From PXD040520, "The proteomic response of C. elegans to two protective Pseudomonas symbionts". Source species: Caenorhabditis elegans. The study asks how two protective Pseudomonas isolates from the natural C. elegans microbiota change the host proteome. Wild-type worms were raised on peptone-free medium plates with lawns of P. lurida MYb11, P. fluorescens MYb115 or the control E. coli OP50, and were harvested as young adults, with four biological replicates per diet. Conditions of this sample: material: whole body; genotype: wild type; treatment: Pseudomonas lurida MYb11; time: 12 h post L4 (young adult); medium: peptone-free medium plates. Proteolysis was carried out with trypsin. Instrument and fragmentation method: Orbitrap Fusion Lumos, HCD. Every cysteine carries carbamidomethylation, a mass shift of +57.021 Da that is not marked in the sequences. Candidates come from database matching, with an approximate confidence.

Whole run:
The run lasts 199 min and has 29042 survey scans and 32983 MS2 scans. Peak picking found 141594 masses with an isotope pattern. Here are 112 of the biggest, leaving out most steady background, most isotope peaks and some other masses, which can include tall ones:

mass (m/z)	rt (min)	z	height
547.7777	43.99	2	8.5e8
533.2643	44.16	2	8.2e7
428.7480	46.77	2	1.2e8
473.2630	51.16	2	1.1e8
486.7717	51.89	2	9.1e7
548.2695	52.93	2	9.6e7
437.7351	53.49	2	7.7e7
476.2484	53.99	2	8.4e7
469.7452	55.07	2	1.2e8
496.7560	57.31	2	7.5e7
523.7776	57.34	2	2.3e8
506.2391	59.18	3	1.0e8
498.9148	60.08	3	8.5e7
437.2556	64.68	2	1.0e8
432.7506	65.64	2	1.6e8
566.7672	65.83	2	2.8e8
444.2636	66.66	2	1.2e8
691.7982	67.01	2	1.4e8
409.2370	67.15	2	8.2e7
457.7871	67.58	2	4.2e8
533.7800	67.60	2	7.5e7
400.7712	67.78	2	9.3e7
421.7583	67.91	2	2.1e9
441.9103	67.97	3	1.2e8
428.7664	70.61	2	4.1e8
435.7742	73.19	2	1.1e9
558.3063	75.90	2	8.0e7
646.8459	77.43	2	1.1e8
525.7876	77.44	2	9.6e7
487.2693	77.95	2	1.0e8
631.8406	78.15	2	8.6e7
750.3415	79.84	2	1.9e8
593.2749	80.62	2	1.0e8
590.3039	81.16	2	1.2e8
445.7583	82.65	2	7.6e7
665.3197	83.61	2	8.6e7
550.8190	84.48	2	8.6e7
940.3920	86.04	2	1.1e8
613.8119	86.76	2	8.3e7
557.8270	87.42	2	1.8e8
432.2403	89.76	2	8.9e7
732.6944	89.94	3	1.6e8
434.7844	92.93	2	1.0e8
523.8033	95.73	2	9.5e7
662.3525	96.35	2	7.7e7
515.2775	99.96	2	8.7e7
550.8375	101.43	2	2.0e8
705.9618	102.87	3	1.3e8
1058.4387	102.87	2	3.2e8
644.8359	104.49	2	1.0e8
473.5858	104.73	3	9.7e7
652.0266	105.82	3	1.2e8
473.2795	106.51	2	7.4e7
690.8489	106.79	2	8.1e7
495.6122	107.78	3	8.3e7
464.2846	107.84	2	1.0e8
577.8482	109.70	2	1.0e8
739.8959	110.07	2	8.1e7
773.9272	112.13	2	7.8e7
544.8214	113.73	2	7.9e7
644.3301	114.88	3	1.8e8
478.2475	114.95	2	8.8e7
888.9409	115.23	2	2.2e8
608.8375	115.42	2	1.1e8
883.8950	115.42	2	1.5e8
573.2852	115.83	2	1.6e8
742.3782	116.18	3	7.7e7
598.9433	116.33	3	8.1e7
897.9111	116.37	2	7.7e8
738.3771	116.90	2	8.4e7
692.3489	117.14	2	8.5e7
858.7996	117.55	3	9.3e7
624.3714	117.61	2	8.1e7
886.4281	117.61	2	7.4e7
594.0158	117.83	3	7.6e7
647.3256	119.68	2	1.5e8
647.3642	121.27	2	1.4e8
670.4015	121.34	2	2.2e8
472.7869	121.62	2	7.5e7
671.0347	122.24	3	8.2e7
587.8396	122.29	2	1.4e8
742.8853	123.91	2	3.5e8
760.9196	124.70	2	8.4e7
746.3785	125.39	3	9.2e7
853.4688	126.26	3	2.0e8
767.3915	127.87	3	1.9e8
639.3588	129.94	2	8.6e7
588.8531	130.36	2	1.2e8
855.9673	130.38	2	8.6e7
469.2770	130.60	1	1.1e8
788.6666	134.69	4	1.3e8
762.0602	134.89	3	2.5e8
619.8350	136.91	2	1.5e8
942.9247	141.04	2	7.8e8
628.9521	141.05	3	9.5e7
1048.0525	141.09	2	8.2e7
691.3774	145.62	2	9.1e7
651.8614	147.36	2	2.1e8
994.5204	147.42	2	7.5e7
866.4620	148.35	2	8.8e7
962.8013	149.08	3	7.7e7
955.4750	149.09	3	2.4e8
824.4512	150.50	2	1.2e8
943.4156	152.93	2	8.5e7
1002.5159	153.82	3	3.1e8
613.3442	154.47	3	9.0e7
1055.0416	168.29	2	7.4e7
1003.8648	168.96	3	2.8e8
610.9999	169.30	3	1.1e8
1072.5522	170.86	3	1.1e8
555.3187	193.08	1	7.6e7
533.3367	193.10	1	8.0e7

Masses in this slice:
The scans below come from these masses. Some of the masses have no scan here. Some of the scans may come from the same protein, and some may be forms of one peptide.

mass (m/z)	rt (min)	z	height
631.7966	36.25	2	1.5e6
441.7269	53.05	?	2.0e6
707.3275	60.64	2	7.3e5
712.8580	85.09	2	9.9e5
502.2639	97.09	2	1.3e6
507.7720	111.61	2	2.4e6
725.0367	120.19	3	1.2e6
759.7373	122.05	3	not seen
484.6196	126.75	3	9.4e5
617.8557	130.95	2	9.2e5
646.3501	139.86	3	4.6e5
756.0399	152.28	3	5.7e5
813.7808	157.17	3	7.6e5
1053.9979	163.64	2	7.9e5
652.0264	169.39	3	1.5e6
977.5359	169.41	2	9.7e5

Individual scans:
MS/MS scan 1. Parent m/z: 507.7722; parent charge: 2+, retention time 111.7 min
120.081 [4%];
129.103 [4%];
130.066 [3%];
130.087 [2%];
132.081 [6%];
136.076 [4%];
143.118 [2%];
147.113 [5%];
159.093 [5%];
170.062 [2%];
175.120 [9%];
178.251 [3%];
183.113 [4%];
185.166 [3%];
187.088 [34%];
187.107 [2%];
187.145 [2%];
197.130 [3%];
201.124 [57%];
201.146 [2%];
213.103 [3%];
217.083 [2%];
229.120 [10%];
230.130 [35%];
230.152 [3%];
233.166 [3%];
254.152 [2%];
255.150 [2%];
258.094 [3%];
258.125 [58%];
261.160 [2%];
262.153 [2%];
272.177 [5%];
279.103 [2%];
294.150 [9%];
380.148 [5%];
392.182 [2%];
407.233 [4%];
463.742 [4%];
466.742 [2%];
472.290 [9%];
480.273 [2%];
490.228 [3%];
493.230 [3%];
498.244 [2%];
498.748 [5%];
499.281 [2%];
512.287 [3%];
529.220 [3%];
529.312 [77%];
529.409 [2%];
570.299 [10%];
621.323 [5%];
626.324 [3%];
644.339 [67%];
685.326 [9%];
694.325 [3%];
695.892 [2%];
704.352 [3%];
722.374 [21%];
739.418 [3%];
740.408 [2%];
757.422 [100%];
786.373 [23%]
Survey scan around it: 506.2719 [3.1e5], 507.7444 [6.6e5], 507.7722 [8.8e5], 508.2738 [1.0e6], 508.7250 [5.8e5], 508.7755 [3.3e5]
First choice: AWLDGPLSR
Estimated probability: 0.99
Source protein: Acetyl-CoA carboxylase (pod-2, H2L0M0)
Labelled peaks: 175.120: y1+; 262.153: y2+; 472.290: y4+; 529.312: y5+; 644.339: y6+; 757.422: y7+; 258.125: b2+; 512.287: y5-NH3+; 626.324: y6-H2O+; 739.418: y7-H2O+; 463.742: y8-NH3++; 230.130: a2+; 183.113: internal-LS-H2O; 201.124: internal-LS; 229.120: internal-LD; 159.093: W immonium

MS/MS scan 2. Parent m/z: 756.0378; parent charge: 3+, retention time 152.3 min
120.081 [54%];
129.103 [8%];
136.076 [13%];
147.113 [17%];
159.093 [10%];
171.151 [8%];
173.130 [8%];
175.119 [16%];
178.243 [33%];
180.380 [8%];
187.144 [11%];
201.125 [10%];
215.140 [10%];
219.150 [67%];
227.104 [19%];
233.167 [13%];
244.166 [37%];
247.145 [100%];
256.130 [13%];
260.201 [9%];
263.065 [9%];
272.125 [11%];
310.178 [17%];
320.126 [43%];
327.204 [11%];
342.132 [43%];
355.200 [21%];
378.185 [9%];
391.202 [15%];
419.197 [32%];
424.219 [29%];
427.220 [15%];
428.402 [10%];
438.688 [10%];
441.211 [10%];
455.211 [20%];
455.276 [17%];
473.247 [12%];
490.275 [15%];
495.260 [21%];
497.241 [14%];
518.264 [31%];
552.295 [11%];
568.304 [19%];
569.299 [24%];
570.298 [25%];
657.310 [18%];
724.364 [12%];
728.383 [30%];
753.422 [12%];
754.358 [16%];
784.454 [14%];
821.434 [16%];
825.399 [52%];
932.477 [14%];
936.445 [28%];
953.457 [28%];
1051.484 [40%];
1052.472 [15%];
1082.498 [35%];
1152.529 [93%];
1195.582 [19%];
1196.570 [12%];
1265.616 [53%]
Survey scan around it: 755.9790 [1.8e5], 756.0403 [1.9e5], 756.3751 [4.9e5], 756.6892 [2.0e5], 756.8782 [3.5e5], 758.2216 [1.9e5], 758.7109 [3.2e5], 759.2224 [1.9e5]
First choice: GDFVVVPEDLLEQACVANYK
Estimated probability: 0.99
Source protein: Acetyl-CoA carboxylase (pod-2, H2L0M0)
Labelled peaks: 147.113: y1+; 310.178: y2+; 424.219: y3+; 495.260: y4+; 754.358: y6+; 825.399: y7+; 953.457: y8+; 1082.498: y9+; 1195.582: y10+; 320.126: b3+; 419.197: b4+; 518.264: b5+; 129.103: y1-H2O+; 391.202: a4+; 342.132: internal-PED; 568.304: internal-PEDLL; 120.081: F immonium; 136.076: Y immonium

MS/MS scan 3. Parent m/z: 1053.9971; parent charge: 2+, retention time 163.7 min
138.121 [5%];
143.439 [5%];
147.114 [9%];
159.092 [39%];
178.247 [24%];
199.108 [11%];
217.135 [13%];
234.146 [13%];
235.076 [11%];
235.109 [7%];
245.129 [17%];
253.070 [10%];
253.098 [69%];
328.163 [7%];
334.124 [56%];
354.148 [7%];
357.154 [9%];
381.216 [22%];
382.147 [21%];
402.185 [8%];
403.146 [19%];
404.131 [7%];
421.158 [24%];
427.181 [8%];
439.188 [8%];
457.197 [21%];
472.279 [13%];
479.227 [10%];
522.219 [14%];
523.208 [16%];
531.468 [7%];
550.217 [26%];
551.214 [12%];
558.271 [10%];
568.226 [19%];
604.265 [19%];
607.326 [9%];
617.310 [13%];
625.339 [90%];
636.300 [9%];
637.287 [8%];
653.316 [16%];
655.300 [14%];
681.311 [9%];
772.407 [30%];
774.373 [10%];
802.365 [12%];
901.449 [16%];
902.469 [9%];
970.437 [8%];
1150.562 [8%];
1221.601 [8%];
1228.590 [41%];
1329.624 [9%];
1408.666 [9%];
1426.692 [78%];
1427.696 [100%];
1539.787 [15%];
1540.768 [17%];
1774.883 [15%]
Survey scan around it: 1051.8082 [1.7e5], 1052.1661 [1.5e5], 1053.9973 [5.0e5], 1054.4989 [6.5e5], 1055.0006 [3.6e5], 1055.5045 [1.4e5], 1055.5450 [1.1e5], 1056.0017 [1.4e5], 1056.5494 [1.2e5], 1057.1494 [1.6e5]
First choice: WM(ox)SFLPTPTEEFPFFSK
Estimated probability: 0.98
Source protein: Acetyl-CoA carboxylase (pod-2, H2L0M0)
Labelled peaks: 147.114: y1+; 234.146: y2+; 381.216: y3+; 625.339: y5+; 772.407: y6+; 901.449: y7+; 1228.590: y10+; 1426.692: y12+; 1539.787: y13+; 334.124: b2+; 421.158: b3+; 568.226: b4+; 681.311: b5+; 607.326: y5-H2O+; 403.146: b3-H2O+; 550.217: b4-H2O+; 617.310: b5-CH4SO+; 653.316: a5+; 199.108: internal-PT; 217.135: internal-FP-CO; 235.076: internal-M(ox)S; 235.109: internal-SF; 245.129: internal-FP; 382.147: internal-M(ox)SF; 457.197: internal-PTEE; 604.265: internal-PTEEF; 655.300: internal-PTPTEE; 159.092: W immonium; 1427.696: y12+ M+1

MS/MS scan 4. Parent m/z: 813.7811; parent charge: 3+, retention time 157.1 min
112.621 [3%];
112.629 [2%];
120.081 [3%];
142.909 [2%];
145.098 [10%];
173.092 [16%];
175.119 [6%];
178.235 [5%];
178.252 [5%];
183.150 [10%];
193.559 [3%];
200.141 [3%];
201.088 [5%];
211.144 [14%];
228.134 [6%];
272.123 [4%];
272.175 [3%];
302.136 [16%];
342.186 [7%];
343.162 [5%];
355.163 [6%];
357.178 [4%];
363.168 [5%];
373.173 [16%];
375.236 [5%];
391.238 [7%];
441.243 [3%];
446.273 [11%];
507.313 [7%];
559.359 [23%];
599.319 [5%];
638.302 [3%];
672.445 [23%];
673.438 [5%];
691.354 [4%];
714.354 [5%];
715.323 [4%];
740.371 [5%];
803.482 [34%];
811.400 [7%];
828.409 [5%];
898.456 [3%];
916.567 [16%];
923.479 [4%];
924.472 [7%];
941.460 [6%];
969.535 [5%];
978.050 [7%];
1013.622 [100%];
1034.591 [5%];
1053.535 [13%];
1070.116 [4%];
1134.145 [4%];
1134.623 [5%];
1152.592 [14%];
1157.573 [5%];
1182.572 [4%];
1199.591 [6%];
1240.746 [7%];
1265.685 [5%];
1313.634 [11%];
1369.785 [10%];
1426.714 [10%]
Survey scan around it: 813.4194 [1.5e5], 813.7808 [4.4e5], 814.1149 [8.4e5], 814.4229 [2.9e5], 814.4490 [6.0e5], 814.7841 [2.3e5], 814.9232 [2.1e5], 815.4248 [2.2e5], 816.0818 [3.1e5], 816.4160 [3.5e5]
First choice: TAEAINDLNKENLPLMIIASLR
Estimated probability: 0.99
Source protein: Acetyl-CoA carboxylase (pod-2, H2L0M0)
Labelled peaks: 175.119: y1+; 375.236: y3+; 446.273: y4+; 559.359: y5+; 672.445: y6+; 803.482: y7+; 916.567: y8+; 1013.622: y9+; 507.313: y9++; 1240.746: y11+; 1369.785: y12+; 173.092: b2+; 302.136: b3+; 373.173: b4+; 715.323: b7+; 828.409: b8+; 1199.591: b11+; 1313.634: b12+; 1426.714: b13+; 355.163: b4-H2O+; 1053.535: b10-NH3+; 1182.572: b11-NH3+; 145.098: a2+; 183.150: internal-LP-CO; 200.141: internal-IN-CO; 201.088: internal-AE; 211.144: internal-LP; 228.134: internal-IN; 272.123: internal-AEA; 342.186: internal-PLM; 343.162: internal-IND; 357.178: internal-ENL

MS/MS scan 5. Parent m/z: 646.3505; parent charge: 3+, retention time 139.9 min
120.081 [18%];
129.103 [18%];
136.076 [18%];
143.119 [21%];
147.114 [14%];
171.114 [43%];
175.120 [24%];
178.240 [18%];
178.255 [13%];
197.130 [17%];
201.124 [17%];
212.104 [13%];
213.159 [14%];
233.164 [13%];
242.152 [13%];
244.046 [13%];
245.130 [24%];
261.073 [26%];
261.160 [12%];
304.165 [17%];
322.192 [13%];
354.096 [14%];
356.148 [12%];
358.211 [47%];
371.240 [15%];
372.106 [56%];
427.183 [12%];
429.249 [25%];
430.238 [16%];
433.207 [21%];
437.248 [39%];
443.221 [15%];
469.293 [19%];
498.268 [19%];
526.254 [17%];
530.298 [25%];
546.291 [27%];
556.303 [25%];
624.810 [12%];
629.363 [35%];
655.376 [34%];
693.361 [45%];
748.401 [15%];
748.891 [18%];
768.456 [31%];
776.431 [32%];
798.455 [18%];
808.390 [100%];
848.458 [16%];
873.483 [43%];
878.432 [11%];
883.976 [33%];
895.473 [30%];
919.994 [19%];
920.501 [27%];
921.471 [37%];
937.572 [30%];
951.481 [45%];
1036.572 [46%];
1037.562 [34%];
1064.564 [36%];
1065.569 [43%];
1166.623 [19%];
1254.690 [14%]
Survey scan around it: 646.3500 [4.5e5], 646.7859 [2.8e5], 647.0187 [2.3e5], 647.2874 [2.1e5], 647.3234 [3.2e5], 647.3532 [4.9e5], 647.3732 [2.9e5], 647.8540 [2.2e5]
First choice: no confident match

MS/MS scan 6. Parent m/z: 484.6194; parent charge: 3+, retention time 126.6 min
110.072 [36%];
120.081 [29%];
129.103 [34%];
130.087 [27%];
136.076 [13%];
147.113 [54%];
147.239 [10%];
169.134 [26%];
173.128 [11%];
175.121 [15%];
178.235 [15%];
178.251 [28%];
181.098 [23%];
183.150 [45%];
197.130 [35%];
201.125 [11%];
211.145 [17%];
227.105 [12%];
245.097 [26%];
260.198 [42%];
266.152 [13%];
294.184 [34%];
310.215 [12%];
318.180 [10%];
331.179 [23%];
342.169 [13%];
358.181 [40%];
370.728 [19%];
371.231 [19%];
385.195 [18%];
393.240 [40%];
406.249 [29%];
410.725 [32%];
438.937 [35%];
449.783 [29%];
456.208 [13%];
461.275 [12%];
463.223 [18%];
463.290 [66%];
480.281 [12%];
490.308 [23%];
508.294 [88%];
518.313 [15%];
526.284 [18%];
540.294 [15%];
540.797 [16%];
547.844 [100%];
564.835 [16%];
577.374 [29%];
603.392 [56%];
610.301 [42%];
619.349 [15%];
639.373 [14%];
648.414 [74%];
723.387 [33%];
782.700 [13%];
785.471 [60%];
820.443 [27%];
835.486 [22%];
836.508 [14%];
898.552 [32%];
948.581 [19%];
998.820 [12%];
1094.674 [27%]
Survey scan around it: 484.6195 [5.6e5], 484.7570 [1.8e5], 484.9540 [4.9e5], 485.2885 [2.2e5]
First choice: M(ox)PIPVIHAFGILK
Estimated probability: 0.99
Source protein: Probable fumarate hydratase, mitochondrial (fum-1, O17214)
Labelled peaks: 147.113: y1+; 260.198: y2+; 577.374: y5+; 648.414: y6+; 785.471: y7+; 393.240: y7++; 898.552: y8+; 449.783: y8++; 1094.674: y10+; 547.844: y10++; 245.097: b2+; 358.181: b3+; 540.294: b10++; 129.103: y1-H2O+; 130.087: y1-NH3+; 181.098: b2-CH4SO+; 294.184: b3-CH4SO+; 490.308: b5-CH4SO+; 603.392: b6-CH4SO+; 463.290: prec-CH4SO+++; 310.215: internal-IPV; 518.313: internal-PVIHA; 110.072: H immonium; 120.081: F immonium; 540.797: b10++ M+1

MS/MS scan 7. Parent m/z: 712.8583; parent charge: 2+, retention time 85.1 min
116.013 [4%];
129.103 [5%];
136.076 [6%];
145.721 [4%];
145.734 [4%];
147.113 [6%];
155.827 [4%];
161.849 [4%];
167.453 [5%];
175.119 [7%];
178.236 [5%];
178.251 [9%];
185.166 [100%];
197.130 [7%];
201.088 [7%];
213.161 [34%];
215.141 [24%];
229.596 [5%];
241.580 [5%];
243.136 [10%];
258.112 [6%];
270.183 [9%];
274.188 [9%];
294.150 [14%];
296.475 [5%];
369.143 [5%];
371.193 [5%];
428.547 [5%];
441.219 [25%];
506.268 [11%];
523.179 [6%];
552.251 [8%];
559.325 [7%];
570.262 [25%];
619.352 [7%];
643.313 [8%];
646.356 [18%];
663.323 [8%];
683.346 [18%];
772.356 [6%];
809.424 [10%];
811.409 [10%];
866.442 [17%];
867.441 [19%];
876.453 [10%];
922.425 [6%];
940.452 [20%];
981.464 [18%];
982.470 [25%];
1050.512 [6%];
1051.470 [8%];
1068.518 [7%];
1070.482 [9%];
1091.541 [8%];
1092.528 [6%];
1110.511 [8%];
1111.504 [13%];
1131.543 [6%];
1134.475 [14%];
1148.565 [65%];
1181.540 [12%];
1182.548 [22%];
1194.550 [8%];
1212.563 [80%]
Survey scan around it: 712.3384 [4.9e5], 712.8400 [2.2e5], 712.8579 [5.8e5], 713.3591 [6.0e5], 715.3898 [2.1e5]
First choice: VIGSQEQLEFM(ox)K
Estimated probability: 0.99
Source protein: Acetyl-CoA carboxylase (pod-2, H2L0M0)
Labelled peaks: 147.113: y1+; 294.150: y2+; 441.219: y3+; 570.262: y4+; 683.346: y5+; 811.409: y6+; 940.452: y7+; 1068.518: y8+; 1212.563: y10+; 663.323: y11++; 213.161: b2+; 270.183: b3+; 129.103: y1-H2O+; 552.251: y4-H2O+; 619.352: y5-CH4SO+; 876.453: y7-CH4SO+; 1091.541: y9-CH4SO+; 1148.565: y10-CH4SO+; 1194.550: y10-H2O+; 185.166: a2+; 258.112: internal-QE; 371.193: internal-EQL
Probably mixed in: ELAEDGYSGVEVR (2+), giving 175.119: y1+; 243.136: b2+; 274.188: y2+; 559.325: y5+; 646.356: y6+; 809.424: y7+; 866.442: y8+; 981.464: y9+; 1110.511: y10+

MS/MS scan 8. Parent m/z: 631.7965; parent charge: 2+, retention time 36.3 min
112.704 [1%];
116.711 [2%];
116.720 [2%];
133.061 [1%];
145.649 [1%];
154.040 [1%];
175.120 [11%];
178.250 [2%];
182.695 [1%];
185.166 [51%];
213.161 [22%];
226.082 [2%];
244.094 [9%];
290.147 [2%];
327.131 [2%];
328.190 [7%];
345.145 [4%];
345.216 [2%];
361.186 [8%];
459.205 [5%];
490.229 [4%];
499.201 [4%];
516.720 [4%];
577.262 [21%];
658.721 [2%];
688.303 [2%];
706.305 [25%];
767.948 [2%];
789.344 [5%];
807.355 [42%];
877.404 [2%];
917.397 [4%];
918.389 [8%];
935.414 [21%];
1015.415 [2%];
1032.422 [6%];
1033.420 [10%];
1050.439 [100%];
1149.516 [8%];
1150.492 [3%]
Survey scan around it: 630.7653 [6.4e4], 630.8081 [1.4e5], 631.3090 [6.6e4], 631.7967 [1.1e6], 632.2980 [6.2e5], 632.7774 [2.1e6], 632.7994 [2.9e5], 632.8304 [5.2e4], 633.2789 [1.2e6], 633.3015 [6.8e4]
First choice: LVDQTESEADR
Estimated probability: 0.99
Source protein: Acetyl-CoA carboxylase (pod-2, H2L0M0)
Labelled peaks: 175.120: y1+; 290.147: y2+; 361.186: y3+; 490.229: y4+; 577.262: y5+; 706.305: y6+; 807.355: y7+; 935.414: y8+; 1050.439: y9+; 1149.516: y10+; 213.161: b2+; 328.190: b3+; 345.145: y6-NH3++; 789.344: y7-H2O+; 917.397: y8-H2O+; 918.389: y8-NH3+; 459.205: y8-H2O++; 1032.422: y9-H2O+; 1033.420: y9-NH3+; 516.720: y9-H2O++; 185.166: a2+; 244.094: internal-DQ

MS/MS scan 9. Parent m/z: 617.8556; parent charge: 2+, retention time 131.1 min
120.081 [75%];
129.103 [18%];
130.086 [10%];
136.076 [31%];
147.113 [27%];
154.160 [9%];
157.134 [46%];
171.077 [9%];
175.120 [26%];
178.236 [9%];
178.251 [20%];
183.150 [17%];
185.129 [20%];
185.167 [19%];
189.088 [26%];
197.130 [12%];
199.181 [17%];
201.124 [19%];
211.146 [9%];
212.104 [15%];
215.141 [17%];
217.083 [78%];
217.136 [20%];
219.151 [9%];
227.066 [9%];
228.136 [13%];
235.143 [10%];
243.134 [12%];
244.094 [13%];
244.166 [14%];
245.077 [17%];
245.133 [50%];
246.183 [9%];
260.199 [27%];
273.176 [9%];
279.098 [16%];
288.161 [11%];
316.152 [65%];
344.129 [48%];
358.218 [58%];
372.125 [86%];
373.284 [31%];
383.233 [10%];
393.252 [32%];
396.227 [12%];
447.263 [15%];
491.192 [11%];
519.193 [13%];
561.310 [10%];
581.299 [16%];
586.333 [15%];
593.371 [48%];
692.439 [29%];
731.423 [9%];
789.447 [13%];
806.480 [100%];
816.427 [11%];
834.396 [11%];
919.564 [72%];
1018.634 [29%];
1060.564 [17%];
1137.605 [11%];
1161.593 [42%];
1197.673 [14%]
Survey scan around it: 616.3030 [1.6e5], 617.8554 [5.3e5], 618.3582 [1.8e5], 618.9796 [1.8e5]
First choice: TDVINVSIFVK
Estimated probability: 0.99
Source protein: Acetyl-CoA carboxylase (pod-2, H2L0M0)
Labelled peaks: 147.113: y1+; 246.183: y2+; 393.252: y3+; 593.371: y5+; 692.439: y6+; 806.480: y7+; 919.564: y8+; 1018.634: y9+; 217.083: b2+; 316.152: b3+; 129.103: y1-H2O+; 130.086: y1-NH3+; 789.447: y7-NH3+; 189.088: a2+; 447.263: internal-VSIF; 120.081: F immonium

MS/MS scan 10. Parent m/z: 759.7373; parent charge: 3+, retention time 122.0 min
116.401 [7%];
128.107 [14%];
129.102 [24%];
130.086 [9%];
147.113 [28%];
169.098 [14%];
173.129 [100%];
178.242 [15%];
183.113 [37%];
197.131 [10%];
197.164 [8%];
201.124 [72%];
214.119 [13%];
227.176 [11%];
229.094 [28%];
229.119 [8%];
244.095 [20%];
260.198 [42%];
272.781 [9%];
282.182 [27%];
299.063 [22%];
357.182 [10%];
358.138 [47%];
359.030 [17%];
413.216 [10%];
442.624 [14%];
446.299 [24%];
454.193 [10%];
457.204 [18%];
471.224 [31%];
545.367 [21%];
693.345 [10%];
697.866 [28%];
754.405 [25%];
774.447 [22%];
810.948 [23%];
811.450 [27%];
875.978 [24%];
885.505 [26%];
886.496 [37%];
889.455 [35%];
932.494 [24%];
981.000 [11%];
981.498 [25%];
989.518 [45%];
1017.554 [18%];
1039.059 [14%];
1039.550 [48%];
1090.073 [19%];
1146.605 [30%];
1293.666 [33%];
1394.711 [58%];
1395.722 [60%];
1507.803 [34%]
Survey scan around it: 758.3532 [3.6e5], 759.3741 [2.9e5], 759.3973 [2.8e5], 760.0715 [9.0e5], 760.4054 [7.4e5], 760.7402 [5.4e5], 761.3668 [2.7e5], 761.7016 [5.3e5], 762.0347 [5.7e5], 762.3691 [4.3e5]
First choice: VTVNNEIITFEKDNDVSVLK
Estimated probability: 0.99
Source protein: Acetyl-CoA carboxylase (pod-2, H2L0M0)
Labelled peaks: 147.113: y1+; 260.198: y2+; 446.299: y4+; 545.367: y5+; 774.447: y7+; 889.455: y8+; 1017.554: y9+; 1146.605: y10+; 1293.666: y11+; 1394.711: y12+; 697.866: y12++; 1507.803: y13+; 754.405: y13++; 810.948: y14++; 932.494: y16++; 989.518: y17++; 1039.059: y18++; 201.124: b2+; 129.102: y1-H2O+; 130.086: y1-NH3+; 981.000: y17-NH3++; 183.113: b2-H2O+; 282.182: b3-H2O+; 173.129: a2+; 214.119: internal-VN; 227.176: internal-II; 229.094: internal-NN; 244.095: internal-NE; 358.138: internal-NNE; 457.204: internal-VNNE; 471.224: internal-NNEI; 811.450: y14++ M+1; 981.498: y17-NH3++ M+1; 1395.722: y12+ M+1

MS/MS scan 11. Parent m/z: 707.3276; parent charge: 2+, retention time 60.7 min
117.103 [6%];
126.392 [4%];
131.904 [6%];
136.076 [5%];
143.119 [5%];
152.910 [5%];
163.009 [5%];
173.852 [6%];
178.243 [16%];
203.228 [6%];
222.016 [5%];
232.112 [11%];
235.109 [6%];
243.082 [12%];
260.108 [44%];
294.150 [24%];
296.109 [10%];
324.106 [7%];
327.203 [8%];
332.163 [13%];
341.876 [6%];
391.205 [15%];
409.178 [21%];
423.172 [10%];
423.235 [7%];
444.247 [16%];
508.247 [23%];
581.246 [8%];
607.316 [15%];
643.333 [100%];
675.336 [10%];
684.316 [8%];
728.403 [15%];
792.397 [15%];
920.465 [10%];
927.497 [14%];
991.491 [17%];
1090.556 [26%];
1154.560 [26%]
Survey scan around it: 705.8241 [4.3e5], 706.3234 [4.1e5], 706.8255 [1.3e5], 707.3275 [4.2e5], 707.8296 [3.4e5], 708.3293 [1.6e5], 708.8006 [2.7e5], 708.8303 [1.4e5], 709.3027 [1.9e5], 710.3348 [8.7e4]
First choice: VCYAQNAVVDM(ox)K
Estimated probability: 0.99
Source protein: Acetyl-CoA carboxylase (pod-2, H2L0M0)
Labelled peaks: 294.150: y2+; 409.178: y3+; 508.247: y4+; 607.316: y5+; 792.397: y7+; 920.465: y8+; 991.491: y9+; 1154.560: y10+; 260.108: b2+; 423.172: b3+; 444.247: y4-CH4SO+; 728.403: y7-CH4SO+; 927.497: y9-CH4SO+; 1090.556: y10-CH4SO+; 232.112: a2+; 675.336: prec-CH4SO++; 136.076: Y immonium

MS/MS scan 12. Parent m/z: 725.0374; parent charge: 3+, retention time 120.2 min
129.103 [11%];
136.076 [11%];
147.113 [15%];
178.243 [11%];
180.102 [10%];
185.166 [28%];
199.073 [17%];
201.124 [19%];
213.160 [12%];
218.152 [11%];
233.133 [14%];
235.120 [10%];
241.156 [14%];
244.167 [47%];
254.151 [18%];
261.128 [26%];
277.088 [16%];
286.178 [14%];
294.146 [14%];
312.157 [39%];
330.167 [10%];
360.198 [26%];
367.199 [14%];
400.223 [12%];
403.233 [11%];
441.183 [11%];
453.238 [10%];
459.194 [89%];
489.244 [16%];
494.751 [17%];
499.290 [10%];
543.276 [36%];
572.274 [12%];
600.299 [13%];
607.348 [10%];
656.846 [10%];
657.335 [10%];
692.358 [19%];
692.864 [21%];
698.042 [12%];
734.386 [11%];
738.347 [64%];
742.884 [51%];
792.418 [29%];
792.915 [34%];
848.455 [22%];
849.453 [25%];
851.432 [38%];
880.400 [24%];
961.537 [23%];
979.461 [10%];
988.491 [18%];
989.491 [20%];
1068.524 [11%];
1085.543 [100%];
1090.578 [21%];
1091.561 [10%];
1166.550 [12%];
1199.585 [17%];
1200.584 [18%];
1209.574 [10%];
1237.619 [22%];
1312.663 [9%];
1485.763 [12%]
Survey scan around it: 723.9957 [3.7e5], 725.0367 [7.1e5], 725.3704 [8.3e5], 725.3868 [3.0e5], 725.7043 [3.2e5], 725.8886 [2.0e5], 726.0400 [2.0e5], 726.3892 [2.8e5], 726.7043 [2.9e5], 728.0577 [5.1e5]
First choice: ESLM(ox)LVTALNPHIGYDNAAK
Estimated probability: 0.99
Source protein: Probable fumarate hydratase, mitochondrial (fum-1, O17214)
Labelled peaks: 147.113: y1+; 218.152: y2+; 403.233: y4+; 738.347: y7+; 851.432: y8+; 988.491: y9+; 494.751: y9++; 1085.543: y10+; 543.276: y10++; 1199.585: y11+; 600.299: y11++; 1312.663: y12+; 656.846: y12++; 692.358: y13++; 742.884: y14++; 792.418: y15++; 330.167: b3+; 129.103: y1-H2O+; 201.124: y2-NH3+; 1068.524: y10-NH3+; 199.073: b2-H2O+; 312.157: b3-H2O+; 459.194: b4-H2O+; 572.274: b5-H2O+; 185.166: internal-LV-CO; 213.160: internal-LV; 233.133: internal-LM(ox)-CO; 235.120: internal-PH; 261.128: internal-LM(ox); 286.178: internal-TAL; 360.198: internal-M(ox)LV; 400.223: internal-TALN; 136.076: Y immonium; 692.864: y13++ M+1; 792.915: y15++ M+1; 989.491: y9+ M+1; 1200.584: y11+ M+1

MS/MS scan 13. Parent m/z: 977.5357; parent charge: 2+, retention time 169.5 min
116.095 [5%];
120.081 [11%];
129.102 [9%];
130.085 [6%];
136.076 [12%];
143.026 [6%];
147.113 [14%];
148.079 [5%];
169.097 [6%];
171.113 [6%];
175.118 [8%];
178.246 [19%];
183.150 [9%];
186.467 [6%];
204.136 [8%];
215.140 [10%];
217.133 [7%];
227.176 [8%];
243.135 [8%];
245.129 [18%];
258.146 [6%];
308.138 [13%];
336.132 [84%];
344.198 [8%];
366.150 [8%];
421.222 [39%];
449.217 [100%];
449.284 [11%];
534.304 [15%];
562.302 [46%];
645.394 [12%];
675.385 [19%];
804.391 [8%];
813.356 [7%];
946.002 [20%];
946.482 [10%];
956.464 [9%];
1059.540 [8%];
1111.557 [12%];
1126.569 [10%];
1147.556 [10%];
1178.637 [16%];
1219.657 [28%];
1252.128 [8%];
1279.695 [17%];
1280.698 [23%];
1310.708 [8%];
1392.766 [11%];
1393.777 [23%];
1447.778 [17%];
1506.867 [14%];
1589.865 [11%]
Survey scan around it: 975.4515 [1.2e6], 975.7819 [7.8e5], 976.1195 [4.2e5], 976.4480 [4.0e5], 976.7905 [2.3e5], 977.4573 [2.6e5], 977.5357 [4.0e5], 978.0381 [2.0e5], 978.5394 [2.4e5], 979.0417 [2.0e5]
First choice: (pyro)-QSHLILTGYEALNTLLGK
Estimated probability: 0.90
Source protein: Acetyl-CoA carboxylase (pod-2, H2L0M0)
Labelled peaks: 147.113: y1+; 204.136: y2+; 645.394: y6+; 1178.637: y11+; 1279.695: y12+; 1392.766: y13+; 336.132: b3+; 449.217: b4+; 562.302: b5+; 675.385: b6+; 129.102: y1-H2O+; 130.085: y1-NH3+; 308.138: a3+; 421.222: a4+; 534.304: a5+; 171.113: internal-LG; 215.140: internal-LT; 227.176: internal-LI; 136.076: Y immonium; 1280.698: y12+ M+1

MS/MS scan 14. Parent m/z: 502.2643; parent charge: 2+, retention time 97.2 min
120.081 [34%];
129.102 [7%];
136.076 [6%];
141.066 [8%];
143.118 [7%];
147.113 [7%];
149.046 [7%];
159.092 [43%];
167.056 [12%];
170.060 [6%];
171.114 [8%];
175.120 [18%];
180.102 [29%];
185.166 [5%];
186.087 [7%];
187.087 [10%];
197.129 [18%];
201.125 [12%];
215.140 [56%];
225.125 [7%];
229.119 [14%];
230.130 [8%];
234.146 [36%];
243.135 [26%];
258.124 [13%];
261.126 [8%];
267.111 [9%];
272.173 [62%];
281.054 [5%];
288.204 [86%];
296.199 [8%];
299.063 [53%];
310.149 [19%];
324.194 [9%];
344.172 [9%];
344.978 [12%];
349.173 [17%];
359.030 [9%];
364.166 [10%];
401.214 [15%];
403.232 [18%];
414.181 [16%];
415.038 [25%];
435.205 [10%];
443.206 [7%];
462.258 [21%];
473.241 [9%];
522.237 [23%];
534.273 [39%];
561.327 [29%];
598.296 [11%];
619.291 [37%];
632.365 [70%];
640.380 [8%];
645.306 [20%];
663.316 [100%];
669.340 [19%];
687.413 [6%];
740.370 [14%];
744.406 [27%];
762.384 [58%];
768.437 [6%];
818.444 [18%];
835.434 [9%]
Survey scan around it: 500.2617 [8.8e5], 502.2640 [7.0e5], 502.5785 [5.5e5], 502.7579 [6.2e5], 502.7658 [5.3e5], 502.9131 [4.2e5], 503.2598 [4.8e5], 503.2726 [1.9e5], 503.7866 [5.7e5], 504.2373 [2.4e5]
First choice: GGAWAVLDSK
Estimated probability: 0.99
Source protein: Acetyl-CoA carboxylase (pod-2, H2L0M0)
Labelled peaks: 147.113: y1+; 234.146: y2+; 349.173: y3+; 462.258: y4+; 561.327: y5+; 632.365: y6+; 818.444: y7+; 186.087: b3+; 443.206: b5+; 129.102: y1-H2O+; 401.214: y7-NH3++; 159.092: W immonium
Probably mixed in: EHFIAAAFPSACGK (3+), giving 267.111: b2+; 364.166: y3+; 414.181: b3+; 435.205: y4+; 522.237: y5+; 619.291: y6+; 669.340: b6+

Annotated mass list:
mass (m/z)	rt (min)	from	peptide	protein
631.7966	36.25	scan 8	LVDQTESEADR	pod-2
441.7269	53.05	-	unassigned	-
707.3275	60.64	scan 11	VCYAQNAVVDM(ox)K	pod-2
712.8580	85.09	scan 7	VIGSQEQLEFM(ox)K	pod-2
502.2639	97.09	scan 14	GGAWAVLDSK	pod-2
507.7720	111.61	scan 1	AWLDGPLSR	pod-2
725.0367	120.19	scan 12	ESLM(ox)LVTALNPHIGYDNAAK	fum-1
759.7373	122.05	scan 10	VTVNNEIITFEKDNDVSVLK	pod-2
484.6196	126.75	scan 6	M(ox)PIPVIHAFGILK	fum-1
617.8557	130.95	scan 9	TDVINVSIFVK	pod-2
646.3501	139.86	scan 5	unassigned	-
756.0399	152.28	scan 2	GDFVVVPEDLLEQACVANYK	pod-2
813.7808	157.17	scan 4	TAEAINDLNKENLPLMIIASLR	pod-2
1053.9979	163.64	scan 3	WM(ox)SFLPTPTEEFPFFSK	pod-2
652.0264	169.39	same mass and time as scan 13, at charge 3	(pyro)-QSHLILTGYEALNTLLGK	pod-2
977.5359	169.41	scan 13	(pyro)-QSHLILTGYEALNTLLGK	pod-2

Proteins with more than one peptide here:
- Scans 1, 2, 3, 4, 7, 8, 9, 10, 11, 13 and 14: 11 peptides of Acetyl-CoA carboxylase (pod-2, H2L0M0). These scans cover residues 317-336, 782-801, 865-875, 1066-1074, 1185-1195, 1217-1228, 1363-1374, 1709-1726, 1764-1780, 1890-1911 and 1954-1963 of its 2165 residues.
- Scans 6 and 12: 2 peptides of Probable fumarate hydratase, mitochondrial (fum-1, O17214). These scans cover residues 79-91 and 442-461 of its 501 residues.